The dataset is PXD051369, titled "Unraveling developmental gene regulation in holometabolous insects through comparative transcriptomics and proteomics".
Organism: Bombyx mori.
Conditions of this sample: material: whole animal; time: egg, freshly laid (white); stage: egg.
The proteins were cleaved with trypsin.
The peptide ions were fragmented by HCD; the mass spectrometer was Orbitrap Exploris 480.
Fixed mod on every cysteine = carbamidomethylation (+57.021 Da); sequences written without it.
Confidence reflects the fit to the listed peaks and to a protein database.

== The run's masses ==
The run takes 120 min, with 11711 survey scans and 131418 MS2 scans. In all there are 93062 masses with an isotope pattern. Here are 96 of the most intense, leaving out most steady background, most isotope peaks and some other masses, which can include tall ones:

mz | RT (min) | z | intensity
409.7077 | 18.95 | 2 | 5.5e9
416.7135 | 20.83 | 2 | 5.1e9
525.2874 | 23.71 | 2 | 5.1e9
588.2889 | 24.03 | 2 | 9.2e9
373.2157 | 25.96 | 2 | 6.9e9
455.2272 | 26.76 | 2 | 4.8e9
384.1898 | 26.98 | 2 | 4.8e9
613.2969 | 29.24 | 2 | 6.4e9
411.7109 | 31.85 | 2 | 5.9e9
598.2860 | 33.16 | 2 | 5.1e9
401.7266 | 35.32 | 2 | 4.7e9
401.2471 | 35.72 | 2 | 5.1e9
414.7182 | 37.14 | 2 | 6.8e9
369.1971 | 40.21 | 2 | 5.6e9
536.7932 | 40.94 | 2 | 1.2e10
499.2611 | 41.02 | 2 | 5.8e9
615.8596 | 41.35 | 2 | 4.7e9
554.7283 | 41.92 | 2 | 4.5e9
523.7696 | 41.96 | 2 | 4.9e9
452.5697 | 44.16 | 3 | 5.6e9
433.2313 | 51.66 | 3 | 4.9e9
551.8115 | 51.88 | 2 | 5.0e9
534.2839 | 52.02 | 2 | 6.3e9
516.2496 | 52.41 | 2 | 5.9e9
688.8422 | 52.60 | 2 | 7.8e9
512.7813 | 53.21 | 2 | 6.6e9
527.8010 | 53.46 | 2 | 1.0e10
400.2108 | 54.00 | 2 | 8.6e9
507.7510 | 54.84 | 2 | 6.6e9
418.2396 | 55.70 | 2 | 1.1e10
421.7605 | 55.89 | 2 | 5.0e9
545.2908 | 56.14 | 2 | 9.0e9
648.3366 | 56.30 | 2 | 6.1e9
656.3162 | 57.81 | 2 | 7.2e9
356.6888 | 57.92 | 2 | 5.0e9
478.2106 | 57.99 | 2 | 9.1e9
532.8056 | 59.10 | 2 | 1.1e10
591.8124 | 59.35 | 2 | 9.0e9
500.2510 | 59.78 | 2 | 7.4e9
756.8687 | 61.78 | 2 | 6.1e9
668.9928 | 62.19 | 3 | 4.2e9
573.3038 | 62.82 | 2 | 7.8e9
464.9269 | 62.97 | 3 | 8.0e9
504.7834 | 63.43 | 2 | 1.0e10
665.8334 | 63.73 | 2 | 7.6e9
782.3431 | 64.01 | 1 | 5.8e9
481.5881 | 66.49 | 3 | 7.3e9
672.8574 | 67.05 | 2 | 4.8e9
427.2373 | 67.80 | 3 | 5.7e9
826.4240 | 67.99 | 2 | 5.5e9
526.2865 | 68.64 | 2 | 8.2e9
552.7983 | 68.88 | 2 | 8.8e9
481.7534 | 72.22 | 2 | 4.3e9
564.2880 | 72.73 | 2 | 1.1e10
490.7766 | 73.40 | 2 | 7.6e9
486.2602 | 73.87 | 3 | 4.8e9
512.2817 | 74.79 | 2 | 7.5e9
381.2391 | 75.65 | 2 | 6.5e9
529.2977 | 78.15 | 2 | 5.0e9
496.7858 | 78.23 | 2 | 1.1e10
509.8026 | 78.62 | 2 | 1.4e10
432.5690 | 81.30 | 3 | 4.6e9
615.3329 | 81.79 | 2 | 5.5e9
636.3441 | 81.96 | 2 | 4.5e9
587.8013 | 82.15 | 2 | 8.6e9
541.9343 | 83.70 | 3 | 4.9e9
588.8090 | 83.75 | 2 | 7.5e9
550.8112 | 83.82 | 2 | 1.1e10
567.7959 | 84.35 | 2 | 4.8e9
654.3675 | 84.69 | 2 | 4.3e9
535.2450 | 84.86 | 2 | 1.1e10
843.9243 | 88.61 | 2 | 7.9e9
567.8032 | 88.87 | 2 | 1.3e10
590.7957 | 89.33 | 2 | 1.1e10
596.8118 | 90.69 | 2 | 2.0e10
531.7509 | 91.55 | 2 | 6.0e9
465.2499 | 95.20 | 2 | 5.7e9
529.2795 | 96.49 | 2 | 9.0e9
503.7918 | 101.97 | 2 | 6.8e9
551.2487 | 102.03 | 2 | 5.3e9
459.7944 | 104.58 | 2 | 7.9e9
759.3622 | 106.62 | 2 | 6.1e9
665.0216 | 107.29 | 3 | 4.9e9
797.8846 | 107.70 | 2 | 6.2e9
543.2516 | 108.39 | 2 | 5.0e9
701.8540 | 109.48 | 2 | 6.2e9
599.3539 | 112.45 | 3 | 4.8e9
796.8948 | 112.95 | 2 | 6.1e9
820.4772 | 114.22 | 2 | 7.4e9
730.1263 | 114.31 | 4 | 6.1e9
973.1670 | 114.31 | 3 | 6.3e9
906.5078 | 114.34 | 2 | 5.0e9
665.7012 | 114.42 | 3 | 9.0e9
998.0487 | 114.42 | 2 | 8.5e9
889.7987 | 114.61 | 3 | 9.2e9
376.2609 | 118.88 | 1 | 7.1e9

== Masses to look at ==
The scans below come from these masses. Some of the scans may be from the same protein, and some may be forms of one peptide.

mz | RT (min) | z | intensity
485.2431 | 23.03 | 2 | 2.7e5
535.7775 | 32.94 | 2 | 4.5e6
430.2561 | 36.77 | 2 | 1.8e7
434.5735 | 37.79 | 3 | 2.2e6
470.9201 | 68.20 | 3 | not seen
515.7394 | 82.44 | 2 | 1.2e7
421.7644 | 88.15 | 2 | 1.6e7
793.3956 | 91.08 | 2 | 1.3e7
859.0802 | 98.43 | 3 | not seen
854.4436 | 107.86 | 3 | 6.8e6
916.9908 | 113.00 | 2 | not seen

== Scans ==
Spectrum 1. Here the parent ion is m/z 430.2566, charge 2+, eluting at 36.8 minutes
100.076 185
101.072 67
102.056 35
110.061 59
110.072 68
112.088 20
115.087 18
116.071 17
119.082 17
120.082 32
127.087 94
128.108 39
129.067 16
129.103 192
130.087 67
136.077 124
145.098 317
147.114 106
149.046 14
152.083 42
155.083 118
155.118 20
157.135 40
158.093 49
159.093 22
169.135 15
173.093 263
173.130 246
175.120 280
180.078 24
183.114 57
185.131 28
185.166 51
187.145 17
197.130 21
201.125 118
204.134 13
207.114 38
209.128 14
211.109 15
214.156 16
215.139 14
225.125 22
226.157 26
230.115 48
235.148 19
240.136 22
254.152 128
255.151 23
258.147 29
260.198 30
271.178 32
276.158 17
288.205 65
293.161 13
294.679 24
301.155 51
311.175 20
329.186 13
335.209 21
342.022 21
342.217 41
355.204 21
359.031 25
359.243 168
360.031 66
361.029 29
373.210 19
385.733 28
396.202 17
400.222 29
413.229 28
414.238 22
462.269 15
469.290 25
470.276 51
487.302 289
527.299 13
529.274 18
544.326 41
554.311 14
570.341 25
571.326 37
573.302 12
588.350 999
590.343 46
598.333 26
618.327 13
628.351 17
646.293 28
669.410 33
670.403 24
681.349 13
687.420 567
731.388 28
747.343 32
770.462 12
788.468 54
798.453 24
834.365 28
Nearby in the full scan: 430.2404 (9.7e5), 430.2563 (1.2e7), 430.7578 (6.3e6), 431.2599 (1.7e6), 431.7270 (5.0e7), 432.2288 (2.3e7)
Possible peptides:
- ATVTQAIR	firm
Source protein: Syndecan binding protein (732879, Q1HQB3)
Labelled peaks:
m/z 101.072: imm(Q)
m/z 112.088: imm(R-NH3)
m/z 145.098: a2
m/z 155.083: b2-H2O
m/z 157.135: internal-AI-CO
m/z 158.093: y1-NH3
m/z 173.093: b2
m/z 173.130: internal-TV-CO
m/z 175.120: y1
m/z 183.114: internal-TV-H2O
m/z 185.131: internal-AI
m/z 201.125: internal-TV
m/z 230.115: internal-TQ
m/z 254.152: b3-H2O
m/z 271.178: y2-NH3
m/z 288.205: y2
m/z 294.679: y5 2+
m/z 301.155: internal-TQA
m/z 311.175: internal-VTQ-H2O
m/z 329.186: internal-VTQ
m/z 335.209: y6-H2O 2+
m/z 342.217: y3-NH3
m/z 355.204: b4-H2O
m/z 359.243: y3
m/z 373.210: b4
m/z 385.733: y7-H2O 2+
m/z 400.222: internal-VTQA
m/z 414.238: internal-TQAI
m/z 469.290: y4-H2O
m/z 470.276: y4-NH3
m/z 487.302: y4
m/z 570.341: y5-H2O
m/z 571.326: y5-NH3
m/z 588.350: y5
m/z 669.410: y6-H2O
m/z 687.420: y6
m/z 770.462: y7-H2O
m/z 788.468: y7

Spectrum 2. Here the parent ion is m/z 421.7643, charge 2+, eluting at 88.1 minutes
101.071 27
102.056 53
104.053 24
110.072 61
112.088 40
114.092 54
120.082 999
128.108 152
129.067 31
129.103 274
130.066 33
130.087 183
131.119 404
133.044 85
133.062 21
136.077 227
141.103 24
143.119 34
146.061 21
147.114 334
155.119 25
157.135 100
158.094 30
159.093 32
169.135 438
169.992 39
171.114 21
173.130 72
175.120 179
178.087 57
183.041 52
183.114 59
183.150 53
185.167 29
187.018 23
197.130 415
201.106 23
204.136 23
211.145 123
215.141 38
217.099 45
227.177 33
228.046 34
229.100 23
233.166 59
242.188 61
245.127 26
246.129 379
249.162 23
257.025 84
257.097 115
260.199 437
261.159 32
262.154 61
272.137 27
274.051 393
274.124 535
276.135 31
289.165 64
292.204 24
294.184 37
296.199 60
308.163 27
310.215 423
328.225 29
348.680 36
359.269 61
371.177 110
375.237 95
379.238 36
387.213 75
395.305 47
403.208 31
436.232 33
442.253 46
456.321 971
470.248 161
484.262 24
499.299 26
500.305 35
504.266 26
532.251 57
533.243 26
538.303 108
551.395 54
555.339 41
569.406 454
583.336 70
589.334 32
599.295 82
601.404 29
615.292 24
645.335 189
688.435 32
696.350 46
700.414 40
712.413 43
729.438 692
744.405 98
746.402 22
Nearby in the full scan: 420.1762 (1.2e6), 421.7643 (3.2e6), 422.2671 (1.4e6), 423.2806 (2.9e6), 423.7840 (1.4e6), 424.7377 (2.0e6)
Possible peptides:
- ICLPVLK	firm
Source protein: Hydroxysteroid dehydrogenase-like protein 2 (732974, A0A8R2GCJ9)
Labelled peaks:
m/z 129.103: y1-H2O
m/z 130.087: y1-NH3
m/z 133.044: imm(C(cam))
m/z 147.114: y1
m/z 242.188: y2-H2O
m/z 246.129: a2
m/z 260.199: y2
m/z 274.124: b2
m/z 310.215: internal-LPV
m/z 359.269: y3
m/z 371.177: internal-CLP
m/z 387.213: b3
m/z 456.321: y4
m/z 470.248: internal-CLPV
m/z 484.262: b4
m/z 555.339: a5
m/z 569.406: y5
m/z 583.336: b5
m/z 712.413: y6-NH3
m/z 729.438: y6

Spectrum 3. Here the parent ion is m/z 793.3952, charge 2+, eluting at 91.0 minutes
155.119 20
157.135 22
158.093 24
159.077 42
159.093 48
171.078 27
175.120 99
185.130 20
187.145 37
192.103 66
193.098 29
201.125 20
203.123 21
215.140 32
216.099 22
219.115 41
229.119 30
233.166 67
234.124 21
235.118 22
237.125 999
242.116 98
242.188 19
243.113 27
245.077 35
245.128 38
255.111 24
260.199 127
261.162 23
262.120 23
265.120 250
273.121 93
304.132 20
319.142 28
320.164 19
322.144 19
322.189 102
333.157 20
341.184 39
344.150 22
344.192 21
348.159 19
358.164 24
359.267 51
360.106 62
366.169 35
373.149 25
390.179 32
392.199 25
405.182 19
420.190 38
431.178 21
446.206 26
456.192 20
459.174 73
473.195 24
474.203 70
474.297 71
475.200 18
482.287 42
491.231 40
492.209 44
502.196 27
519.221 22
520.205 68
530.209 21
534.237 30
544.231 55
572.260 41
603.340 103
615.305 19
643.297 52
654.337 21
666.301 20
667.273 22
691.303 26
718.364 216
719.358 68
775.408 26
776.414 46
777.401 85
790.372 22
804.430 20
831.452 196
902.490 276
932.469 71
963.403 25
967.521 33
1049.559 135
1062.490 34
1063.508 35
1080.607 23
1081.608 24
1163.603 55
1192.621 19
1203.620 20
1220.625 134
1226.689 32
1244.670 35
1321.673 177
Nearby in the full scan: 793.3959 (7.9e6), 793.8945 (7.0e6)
Possible peptides:
- TYTGNFAIDEDVIK	firm
Source protein: a variant or close relative of Hydroxysteroid dehydrogenase-like protein 2 (732974, A0A8R2GCJ9)
Labelled peaks:
m/z 157.135: internal-AI-CO
m/z 159.077: internal-TG
m/z 185.130: internal-AI
m/z 201.125: internal-ID-CO
m/z 219.115: internal-FA
m/z 229.119: internal-ID
m/z 234.124: internal-NF-CO
m/z 237.125: a2
m/z 242.188: y2-H2O
m/z 245.077: internal-DE
m/z 255.111: internal-TGN-H2O
m/z 260.199: y2
m/z 262.120: internal-NF
m/z 265.120: b2
m/z 273.121: internal-TGN
m/z 304.132: internal-YTG-H2O
m/z 319.142: internal-GNF
m/z 322.144: internal-YTG
m/z 333.157: internal-NFA
m/z 344.150: internal-EDV
m/z 348.159: b3-H2O
m/z 358.164: internal-IDE
m/z 359.267: y3
m/z 360.106: internal-DED
m/z 366.169: b3
m/z 390.179: internal-GNFA
m/z 405.182: b4-H2O
m/z 420.190: internal-TGNF
m/z 459.174: internal-DEDV
m/z 473.195: internal-IDED
m/z 474.297: y4
m/z 519.221: b5-H2O
m/z 520.205: b5-NH3
m/z 603.340: y5
m/z 667.273: b6-NH3
m/z 718.364: y6
m/z 831.452: y7
m/z 902.490: y8
m/z 1049.559: y9
m/z 1163.603: y10
m/z 1220.625: y11
m/z 1321.673: y12

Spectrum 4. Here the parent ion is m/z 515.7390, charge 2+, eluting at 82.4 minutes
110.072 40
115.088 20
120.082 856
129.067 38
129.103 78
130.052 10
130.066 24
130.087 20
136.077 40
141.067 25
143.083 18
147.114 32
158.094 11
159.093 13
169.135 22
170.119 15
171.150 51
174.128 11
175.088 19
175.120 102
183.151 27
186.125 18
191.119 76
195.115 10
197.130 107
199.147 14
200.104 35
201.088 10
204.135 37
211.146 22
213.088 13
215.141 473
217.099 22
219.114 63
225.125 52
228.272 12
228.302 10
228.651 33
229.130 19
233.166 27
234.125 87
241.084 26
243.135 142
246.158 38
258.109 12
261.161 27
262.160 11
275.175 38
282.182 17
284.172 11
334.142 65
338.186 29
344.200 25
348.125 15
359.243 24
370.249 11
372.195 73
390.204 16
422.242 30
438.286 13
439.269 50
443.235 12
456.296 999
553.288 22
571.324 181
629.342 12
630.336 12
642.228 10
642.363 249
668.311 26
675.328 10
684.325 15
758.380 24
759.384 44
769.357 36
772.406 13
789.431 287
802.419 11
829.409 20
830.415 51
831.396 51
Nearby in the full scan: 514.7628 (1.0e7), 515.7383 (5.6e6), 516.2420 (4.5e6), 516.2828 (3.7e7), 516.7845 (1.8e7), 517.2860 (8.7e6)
Possible peptides:
- NFTDMFAGK	firm
Source protein: Hydroxysteroid dehydrogenase-like protein 2 (732974, A0A8R2GCJ9)
Labelled peaks:
m/z 120.082: imm(F)
m/z 129.103: y1-H2O
m/z 130.087: y1-NH3
m/z 147.114: y1
m/z 186.125: y2-H2O
m/z 204.135: y2
m/z 234.125: a2
m/z 275.175: y3
m/z 348.125: internal-TDM
m/z 422.242: y4
m/z 553.288: y5
m/z 668.311: y6
m/z 769.357: y7
Likely co-fragmented peptide: ELFADPIAR, 2+, precursor 516.28. Ions: y1 175.120, b2 243.135, y2 246.158, y3 359.243, b3 390.204, y4 456.296, y5 571.324, y6 642.363, y7 789.431

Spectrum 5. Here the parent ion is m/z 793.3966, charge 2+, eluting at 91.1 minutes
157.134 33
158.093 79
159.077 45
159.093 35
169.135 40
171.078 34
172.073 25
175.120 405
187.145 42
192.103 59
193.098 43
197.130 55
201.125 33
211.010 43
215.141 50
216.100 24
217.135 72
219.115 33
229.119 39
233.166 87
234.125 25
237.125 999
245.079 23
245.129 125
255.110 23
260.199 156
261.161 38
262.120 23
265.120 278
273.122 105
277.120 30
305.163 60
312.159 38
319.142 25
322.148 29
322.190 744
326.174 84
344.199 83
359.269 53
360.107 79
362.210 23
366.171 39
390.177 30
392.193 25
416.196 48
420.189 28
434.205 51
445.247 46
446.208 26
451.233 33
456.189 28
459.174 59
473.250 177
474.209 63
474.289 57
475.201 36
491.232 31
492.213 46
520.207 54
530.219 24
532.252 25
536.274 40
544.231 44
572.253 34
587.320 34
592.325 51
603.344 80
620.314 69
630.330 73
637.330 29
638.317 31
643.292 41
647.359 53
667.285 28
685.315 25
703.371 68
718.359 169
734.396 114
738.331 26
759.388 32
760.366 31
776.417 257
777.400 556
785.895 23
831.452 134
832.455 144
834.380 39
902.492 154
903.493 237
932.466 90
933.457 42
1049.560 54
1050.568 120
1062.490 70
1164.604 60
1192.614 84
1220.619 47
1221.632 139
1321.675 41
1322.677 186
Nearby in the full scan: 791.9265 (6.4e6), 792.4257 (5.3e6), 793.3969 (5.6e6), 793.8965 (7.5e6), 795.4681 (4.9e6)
Same precursor as scan 3 and at about the same time. The peaks in common include scan 3's y2, y3, y5, y7, y8, y9, y11 and y12.
Possible peptides:
- TYTGNFAIDEDVIK	firm
Source protein: a variant or close relative of Hydroxysteroid dehydrogenase-like protein 2 (732974, A0A8R2GCJ9)
Labelled peaks:
m/z 237.125: a2
m/z 255.110: internal-TGN-H2O
m/z 260.199: y2
m/z 265.120: b2
m/z 273.122: internal-TGN
m/z 319.142: internal-GNF
m/z 359.269: y3
m/z 360.107: internal-DED
m/z 366.171: b3
m/z 420.189: internal-TGNF
m/z 459.174: internal-DEDV
m/z 520.207: b5-NH3
m/z 603.344: y5
m/z 667.285: b6-NH3
m/z 831.452: y7
m/z 902.492: y8
m/z 1049.560: y9
m/z 1220.619: y11
m/z 1321.675: y12

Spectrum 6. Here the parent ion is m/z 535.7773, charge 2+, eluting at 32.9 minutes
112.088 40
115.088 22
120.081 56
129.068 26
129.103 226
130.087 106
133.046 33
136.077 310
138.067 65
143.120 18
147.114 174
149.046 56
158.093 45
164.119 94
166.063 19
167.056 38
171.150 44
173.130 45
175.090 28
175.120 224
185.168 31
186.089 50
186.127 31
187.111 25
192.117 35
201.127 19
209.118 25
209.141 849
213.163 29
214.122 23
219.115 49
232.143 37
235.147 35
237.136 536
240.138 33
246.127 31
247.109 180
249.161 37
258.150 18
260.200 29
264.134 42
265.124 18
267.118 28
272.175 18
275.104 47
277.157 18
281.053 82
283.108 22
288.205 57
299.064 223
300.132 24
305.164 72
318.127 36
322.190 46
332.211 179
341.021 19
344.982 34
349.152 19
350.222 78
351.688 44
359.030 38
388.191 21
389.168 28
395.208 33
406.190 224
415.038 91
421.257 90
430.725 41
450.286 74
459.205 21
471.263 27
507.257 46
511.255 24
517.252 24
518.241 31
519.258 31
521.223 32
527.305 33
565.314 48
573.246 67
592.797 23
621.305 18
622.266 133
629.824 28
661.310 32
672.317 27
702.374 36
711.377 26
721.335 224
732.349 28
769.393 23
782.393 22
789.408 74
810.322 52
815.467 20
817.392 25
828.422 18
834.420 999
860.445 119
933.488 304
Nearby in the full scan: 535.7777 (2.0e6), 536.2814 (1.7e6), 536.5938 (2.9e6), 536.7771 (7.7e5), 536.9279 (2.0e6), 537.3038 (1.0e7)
Possible peptides:
- HVLVTDACR	firm
Source protein: Cyclin-G-associated kinase (A0A8R2M6S3)
Labelled peaks:
m/z 112.088: imm(R-NH3)
m/z 133.046: imm(C(cam))
m/z 158.093: y1-NH3
m/z 173.130: internal-VT-CO
m/z 175.120: y1
m/z 185.168: internal-VL-CO
m/z 201.127: internal-VT
m/z 209.141: a2
m/z 213.163: internal-VL
m/z 237.136: b2
m/z 318.127: y2-NH3
m/z 332.211: b3-H2O
m/z 350.222: b3
m/z 406.190: y3
m/z 521.223: y4
m/z 622.266: y5
m/z 721.335: y6
m/z 817.392: y7-NH3
m/z 834.420: y7
m/z 933.488: y8

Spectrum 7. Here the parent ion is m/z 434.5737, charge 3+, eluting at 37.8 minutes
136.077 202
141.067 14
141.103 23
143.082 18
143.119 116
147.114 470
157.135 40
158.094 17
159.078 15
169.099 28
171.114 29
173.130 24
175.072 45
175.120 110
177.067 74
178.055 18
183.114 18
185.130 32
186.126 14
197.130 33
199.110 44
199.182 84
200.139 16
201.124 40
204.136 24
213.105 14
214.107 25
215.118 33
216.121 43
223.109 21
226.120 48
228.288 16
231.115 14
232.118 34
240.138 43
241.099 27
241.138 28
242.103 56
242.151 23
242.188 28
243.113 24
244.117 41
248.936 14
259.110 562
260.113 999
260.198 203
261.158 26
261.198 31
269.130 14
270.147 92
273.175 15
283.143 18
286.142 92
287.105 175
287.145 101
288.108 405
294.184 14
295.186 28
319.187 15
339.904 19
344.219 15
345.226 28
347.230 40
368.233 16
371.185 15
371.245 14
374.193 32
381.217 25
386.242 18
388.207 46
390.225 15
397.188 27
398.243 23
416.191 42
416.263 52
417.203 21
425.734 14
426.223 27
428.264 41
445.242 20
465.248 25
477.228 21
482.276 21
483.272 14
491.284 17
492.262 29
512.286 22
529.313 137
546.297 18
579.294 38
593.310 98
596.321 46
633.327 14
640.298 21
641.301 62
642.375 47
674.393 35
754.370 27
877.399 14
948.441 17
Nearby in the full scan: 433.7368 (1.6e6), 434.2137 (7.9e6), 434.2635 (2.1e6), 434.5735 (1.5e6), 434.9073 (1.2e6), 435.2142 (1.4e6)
Possible peptides: unassigned

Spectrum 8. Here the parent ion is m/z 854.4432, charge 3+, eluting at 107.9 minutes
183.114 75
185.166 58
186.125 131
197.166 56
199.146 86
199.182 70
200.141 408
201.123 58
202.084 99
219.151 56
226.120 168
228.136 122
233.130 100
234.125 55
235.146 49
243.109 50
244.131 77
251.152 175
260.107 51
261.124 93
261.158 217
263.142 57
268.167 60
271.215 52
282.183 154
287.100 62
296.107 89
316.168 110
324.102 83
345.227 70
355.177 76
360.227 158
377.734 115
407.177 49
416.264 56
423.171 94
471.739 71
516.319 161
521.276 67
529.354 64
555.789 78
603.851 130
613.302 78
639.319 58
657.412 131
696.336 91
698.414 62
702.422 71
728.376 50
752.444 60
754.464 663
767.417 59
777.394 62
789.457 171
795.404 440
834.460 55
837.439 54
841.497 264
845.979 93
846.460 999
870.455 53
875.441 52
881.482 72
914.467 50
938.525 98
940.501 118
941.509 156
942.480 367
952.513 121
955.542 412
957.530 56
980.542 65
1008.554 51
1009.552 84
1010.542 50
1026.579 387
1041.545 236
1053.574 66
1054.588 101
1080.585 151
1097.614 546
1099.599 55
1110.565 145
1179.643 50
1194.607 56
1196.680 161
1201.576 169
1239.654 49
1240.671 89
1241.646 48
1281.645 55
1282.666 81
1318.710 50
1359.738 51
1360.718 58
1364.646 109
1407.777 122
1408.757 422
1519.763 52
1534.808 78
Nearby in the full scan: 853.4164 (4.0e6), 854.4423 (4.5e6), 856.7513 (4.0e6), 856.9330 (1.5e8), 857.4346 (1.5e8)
Possible peptides:
- LHSVDSGVFVCYVAANSPGALAGLR selected as M+1	firm
Source protein: Syndecan binding protein (732879, Q1HQB3)
Labelled peaks:
m/z 202.084: internal-NS
m/z 226.120: internal-PGA
m/z 235.146: internal-YV-CO
m/z 244.131: internal-SGV
m/z 251.152: b2
m/z 260.107: internal-VC
m/z 263.142: internal-YV
m/z 296.107: internal-CY-CO
m/z 324.102: internal-CY
m/z 345.227: y3
m/z 377.734: y8 2+
m/z 407.177: internal-FVC
m/z 416.264: y4
m/z 423.171: internal-VCY
m/z 471.739: b9 2+
m/z 521.276: b10 2+
m/z 529.354: y5
m/z 639.319: b6
m/z 657.412: y7
m/z 696.336: b7
m/z 754.464: y8
m/z 777.394: b8-H2O
m/z 795.404: b8
m/z 841.497: y9
m/z 938.525: y10-NH3
m/z 942.480: b9
m/z 952.513: y19-H2O 2+
m/z 955.542: y10
m/z 1008.554: y11-H2O
m/z 1009.552: y11-NH3
m/z 1026.579: y11
m/z 1041.545: b10
m/z 1080.585: y12-NH3
m/z 1097.614: y12
m/z 1179.643: y13-NH3
m/z 1196.680: y13
m/z 1201.576: b11
m/z 1359.738: y14
m/z 1364.646: b12
m/z 1519.763: y15

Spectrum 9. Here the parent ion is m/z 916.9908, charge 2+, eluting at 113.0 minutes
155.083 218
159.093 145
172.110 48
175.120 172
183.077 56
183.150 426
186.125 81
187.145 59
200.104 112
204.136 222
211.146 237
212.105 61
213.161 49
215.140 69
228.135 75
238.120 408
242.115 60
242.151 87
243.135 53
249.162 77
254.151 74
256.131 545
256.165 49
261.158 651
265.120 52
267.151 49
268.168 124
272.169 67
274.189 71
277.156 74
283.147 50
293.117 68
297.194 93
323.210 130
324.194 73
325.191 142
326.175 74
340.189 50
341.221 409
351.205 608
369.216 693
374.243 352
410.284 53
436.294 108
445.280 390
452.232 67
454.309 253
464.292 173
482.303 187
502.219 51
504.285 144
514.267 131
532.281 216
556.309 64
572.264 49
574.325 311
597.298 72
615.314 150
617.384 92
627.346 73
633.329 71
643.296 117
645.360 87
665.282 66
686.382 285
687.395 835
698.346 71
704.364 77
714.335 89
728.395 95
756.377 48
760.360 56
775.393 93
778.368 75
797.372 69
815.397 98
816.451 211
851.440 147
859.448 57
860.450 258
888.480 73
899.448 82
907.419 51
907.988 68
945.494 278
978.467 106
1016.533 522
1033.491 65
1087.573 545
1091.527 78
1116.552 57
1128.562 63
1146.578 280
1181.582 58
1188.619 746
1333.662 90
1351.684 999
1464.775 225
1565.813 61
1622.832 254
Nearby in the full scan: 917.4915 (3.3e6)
Possible peptides:
- LPGTIYTAAEEIEALGGK	firm
Source protein: Hydroxysteroid dehydrogenase-like protein 2 (732974, A0A8R2GCJ9)
Labelled peaks:
m/z 155.083: internal-PG
m/z 183.150: a2
m/z 186.125: y2-H2O
m/z 187.145: internal-TI-CO
m/z 204.136: y2
m/z 211.146: b2
m/z 215.140: internal-TI
m/z 228.135: internal-LGG
m/z 238.120: internal-PGT-H2O
m/z 242.151: internal-ALG
m/z 243.135: internal-EI
m/z 249.162: internal-IY-CO
m/z 256.131: internal-PGT
m/z 261.158: y3
m/z 265.120: internal-YT
m/z 268.168: b3
m/z 277.156: internal-IY
m/z 341.221: a4
m/z 351.205: b4-H2O
m/z 369.216: b4
m/z 374.243: y4
m/z 445.280: y5
m/z 454.309: a5
m/z 464.292: b5-H2O
m/z 482.303: b5
m/z 532.281: internal-PGTIY
m/z 556.309: y6-H2O
m/z 574.325: y6
m/z 633.329: internal-PGTIYT
m/z 645.360: b6
m/z 728.395: b7-H2O
m/z 816.451: y8
m/z 851.440: y17-H2O 2+
m/z 860.450: y17 2+
m/z 888.480: b9
m/z 907.988: p-H2O 2+
m/z 945.494: y9
m/z 1016.533: y10
m/z 1087.573: y11
m/z 1128.562: b11-H2O
m/z 1146.578: b11
m/z 1188.619: y12
m/z 1333.662: y13-H2O
m/z 1351.684: y13
m/z 1464.775: y14
m/z 1565.813: y15
m/z 1622.832: y16

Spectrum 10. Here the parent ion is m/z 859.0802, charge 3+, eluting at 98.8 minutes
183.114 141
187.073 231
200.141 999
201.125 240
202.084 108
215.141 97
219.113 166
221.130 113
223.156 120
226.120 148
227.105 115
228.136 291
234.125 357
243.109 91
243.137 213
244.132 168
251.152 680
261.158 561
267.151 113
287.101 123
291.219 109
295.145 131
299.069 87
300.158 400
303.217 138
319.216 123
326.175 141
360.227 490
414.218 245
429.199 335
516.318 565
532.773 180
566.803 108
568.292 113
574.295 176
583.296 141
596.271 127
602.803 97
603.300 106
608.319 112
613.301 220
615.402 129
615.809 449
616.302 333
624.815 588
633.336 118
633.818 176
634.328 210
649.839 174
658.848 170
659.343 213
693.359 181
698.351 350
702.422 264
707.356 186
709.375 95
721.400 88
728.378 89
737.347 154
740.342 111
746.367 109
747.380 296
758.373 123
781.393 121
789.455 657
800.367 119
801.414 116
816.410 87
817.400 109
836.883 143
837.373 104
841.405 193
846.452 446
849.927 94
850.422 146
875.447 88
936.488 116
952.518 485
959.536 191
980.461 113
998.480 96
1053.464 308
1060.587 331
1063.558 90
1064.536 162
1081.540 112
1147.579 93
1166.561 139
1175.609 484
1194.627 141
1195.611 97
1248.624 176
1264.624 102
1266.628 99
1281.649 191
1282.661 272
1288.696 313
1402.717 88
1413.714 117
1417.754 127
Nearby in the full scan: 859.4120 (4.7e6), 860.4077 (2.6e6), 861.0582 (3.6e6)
Possible peptides: not identified

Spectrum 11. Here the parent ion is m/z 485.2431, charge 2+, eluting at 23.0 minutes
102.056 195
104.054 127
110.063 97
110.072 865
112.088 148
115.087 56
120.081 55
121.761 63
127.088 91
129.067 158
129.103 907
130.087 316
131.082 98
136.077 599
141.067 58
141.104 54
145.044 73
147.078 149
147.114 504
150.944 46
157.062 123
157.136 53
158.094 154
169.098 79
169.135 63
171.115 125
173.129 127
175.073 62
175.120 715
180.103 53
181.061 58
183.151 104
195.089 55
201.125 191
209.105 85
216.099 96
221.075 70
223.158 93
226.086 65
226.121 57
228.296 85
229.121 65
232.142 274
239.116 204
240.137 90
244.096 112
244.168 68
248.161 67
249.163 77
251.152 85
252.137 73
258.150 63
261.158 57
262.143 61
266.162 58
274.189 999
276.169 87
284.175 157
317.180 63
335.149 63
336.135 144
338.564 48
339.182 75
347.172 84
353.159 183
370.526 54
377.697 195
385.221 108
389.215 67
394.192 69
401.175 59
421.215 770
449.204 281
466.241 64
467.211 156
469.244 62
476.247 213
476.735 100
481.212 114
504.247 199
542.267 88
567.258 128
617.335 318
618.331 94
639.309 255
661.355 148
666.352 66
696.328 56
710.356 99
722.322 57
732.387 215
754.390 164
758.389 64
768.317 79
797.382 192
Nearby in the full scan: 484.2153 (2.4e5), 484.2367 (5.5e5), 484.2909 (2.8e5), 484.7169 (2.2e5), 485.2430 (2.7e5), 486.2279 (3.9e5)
Possible peptides:
- TNHIDDVR	firm
Source protein: Cyclin-G-associated kinase (A0A8R2M6S3)
Labelled peaks:
m/z 110.072: imm(H)
m/z 112.088: imm(R-NH3)
m/z 158.094: y1-NH3
m/z 175.120: y1
m/z 216.099: b2
m/z 274.189: y2
m/z 335.149: b3-H2O
m/z 336.135: b3-NH3
m/z 353.159: b3
m/z 377.697: y6 2+
m/z 389.215: y3
m/z 466.241: b4
m/z 476.735: p-NH3 2+
m/z 504.247: y4
m/z 617.335: y5
m/z 754.390: y6

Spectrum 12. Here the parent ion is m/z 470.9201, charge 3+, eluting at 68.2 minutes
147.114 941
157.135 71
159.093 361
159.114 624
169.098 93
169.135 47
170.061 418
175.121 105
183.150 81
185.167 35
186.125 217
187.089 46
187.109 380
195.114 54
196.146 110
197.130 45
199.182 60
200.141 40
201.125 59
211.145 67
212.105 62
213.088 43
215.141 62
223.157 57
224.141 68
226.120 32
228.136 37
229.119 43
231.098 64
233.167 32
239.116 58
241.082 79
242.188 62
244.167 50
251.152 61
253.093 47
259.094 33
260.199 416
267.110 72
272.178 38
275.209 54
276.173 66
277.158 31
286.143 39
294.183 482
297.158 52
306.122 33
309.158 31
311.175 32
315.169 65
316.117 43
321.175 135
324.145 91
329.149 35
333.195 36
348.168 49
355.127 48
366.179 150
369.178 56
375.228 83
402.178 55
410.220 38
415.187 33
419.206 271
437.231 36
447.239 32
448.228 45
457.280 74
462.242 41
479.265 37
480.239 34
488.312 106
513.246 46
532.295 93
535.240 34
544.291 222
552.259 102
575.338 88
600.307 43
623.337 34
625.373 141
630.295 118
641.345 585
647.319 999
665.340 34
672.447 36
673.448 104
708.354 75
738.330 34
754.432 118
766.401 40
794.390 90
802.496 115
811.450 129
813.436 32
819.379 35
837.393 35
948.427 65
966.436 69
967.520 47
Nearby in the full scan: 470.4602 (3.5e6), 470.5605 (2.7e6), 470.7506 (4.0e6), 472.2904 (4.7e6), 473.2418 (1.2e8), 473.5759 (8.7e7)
Possible peptides:
- GKEEGVWHIDLK	firm
Source protein: Hydroxysteroid dehydrogenase-like protein 2 (732974, A0A8R2GCJ9)
Labelled peaks:
m/z 147.114: y1
m/z 159.093: imm(W)
m/z 169.098: b2-NH3
m/z 186.125: b2
m/z 242.188: y2-H2O
m/z 260.199: y2
m/z 286.143: internal-EGV
m/z 297.158: b3-H2O
m/z 315.169: b3
m/z 316.117: internal-EEG
m/z 366.179: internal-HID
m/z 375.228: y3
m/z 415.187: internal-EEGV
m/z 437.231: internal-WHI
m/z 479.265: internal-HIDL
m/z 480.239: internal-GVWH
m/z 488.312: y4
m/z 552.259: internal-WHID
m/z 600.307: b6
m/z 625.373: y5
m/z 811.450: y6
Likely co-fragmented peptide: RFDIDFK, 2+, precursor 470.75. Ions: y2 294.183, b3 419.206, b4 532.295, b5 647.319, b6 794.390

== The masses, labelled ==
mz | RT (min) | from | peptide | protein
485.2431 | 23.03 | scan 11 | TNHIDDVR | Cyclin-G-associated kinase (A0A8R2M6S3)
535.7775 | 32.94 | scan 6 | HVLVTDACR | Cyclin-G-associated kinase (A0A8R2M6S3)
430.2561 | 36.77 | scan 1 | ATVTQAIR | Syndecan binding protein (Q1HQB3)
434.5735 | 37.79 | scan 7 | unknown | -
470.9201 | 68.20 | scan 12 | GKEEGVWHIDLK | Hydroxysteroid dehydrogenase-like protein 2 (A0A8R2GCJ9)
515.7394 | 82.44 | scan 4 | NFTDMFAGK | Hydroxysteroid dehydrogenase-like protein 2 (A0A8R2GCJ9)
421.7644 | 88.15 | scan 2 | ICLPVLK | Hydroxysteroid dehydrogenase-like protein 2 (A0A8R2GCJ9)
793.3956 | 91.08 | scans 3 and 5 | TYTGNFAIDEDVIK | a variant or close relative of Hydroxysteroid dehydrogenase-like protein 2 (A0A8R2GCJ9)
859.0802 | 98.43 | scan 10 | unknown | -
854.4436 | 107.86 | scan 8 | LHSVDSGVFVCYVAANSPGALAGLR selected as M+1 | Syndecan binding protein (Q1HQB3)
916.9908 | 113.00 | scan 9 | LPGTIYTAAEEIEALGGK | Hydroxysteroid dehydrogenase-like protein 2 (A0A8R2GCJ9)

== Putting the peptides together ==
- Scans 1 and 8: 2 peptides of Syndecan binding protein (732879, Q1HQB3). These scans cover residues 96-103 and 119-143 of its 286 residues.
- Scans 2, 3, 4, 5, 9 and 12: 5 peptides of Hydroxysteroid dehydrogenase-like protein 2 (732974, A0A8R2GCJ9) or of its close relatives.
- Scans 6 and 11: 2 peptides of Cyclin-G-associated kinase (A0A8R2M6S3). These scans cover residues 448-455 and 483-491 of its 1167 residues.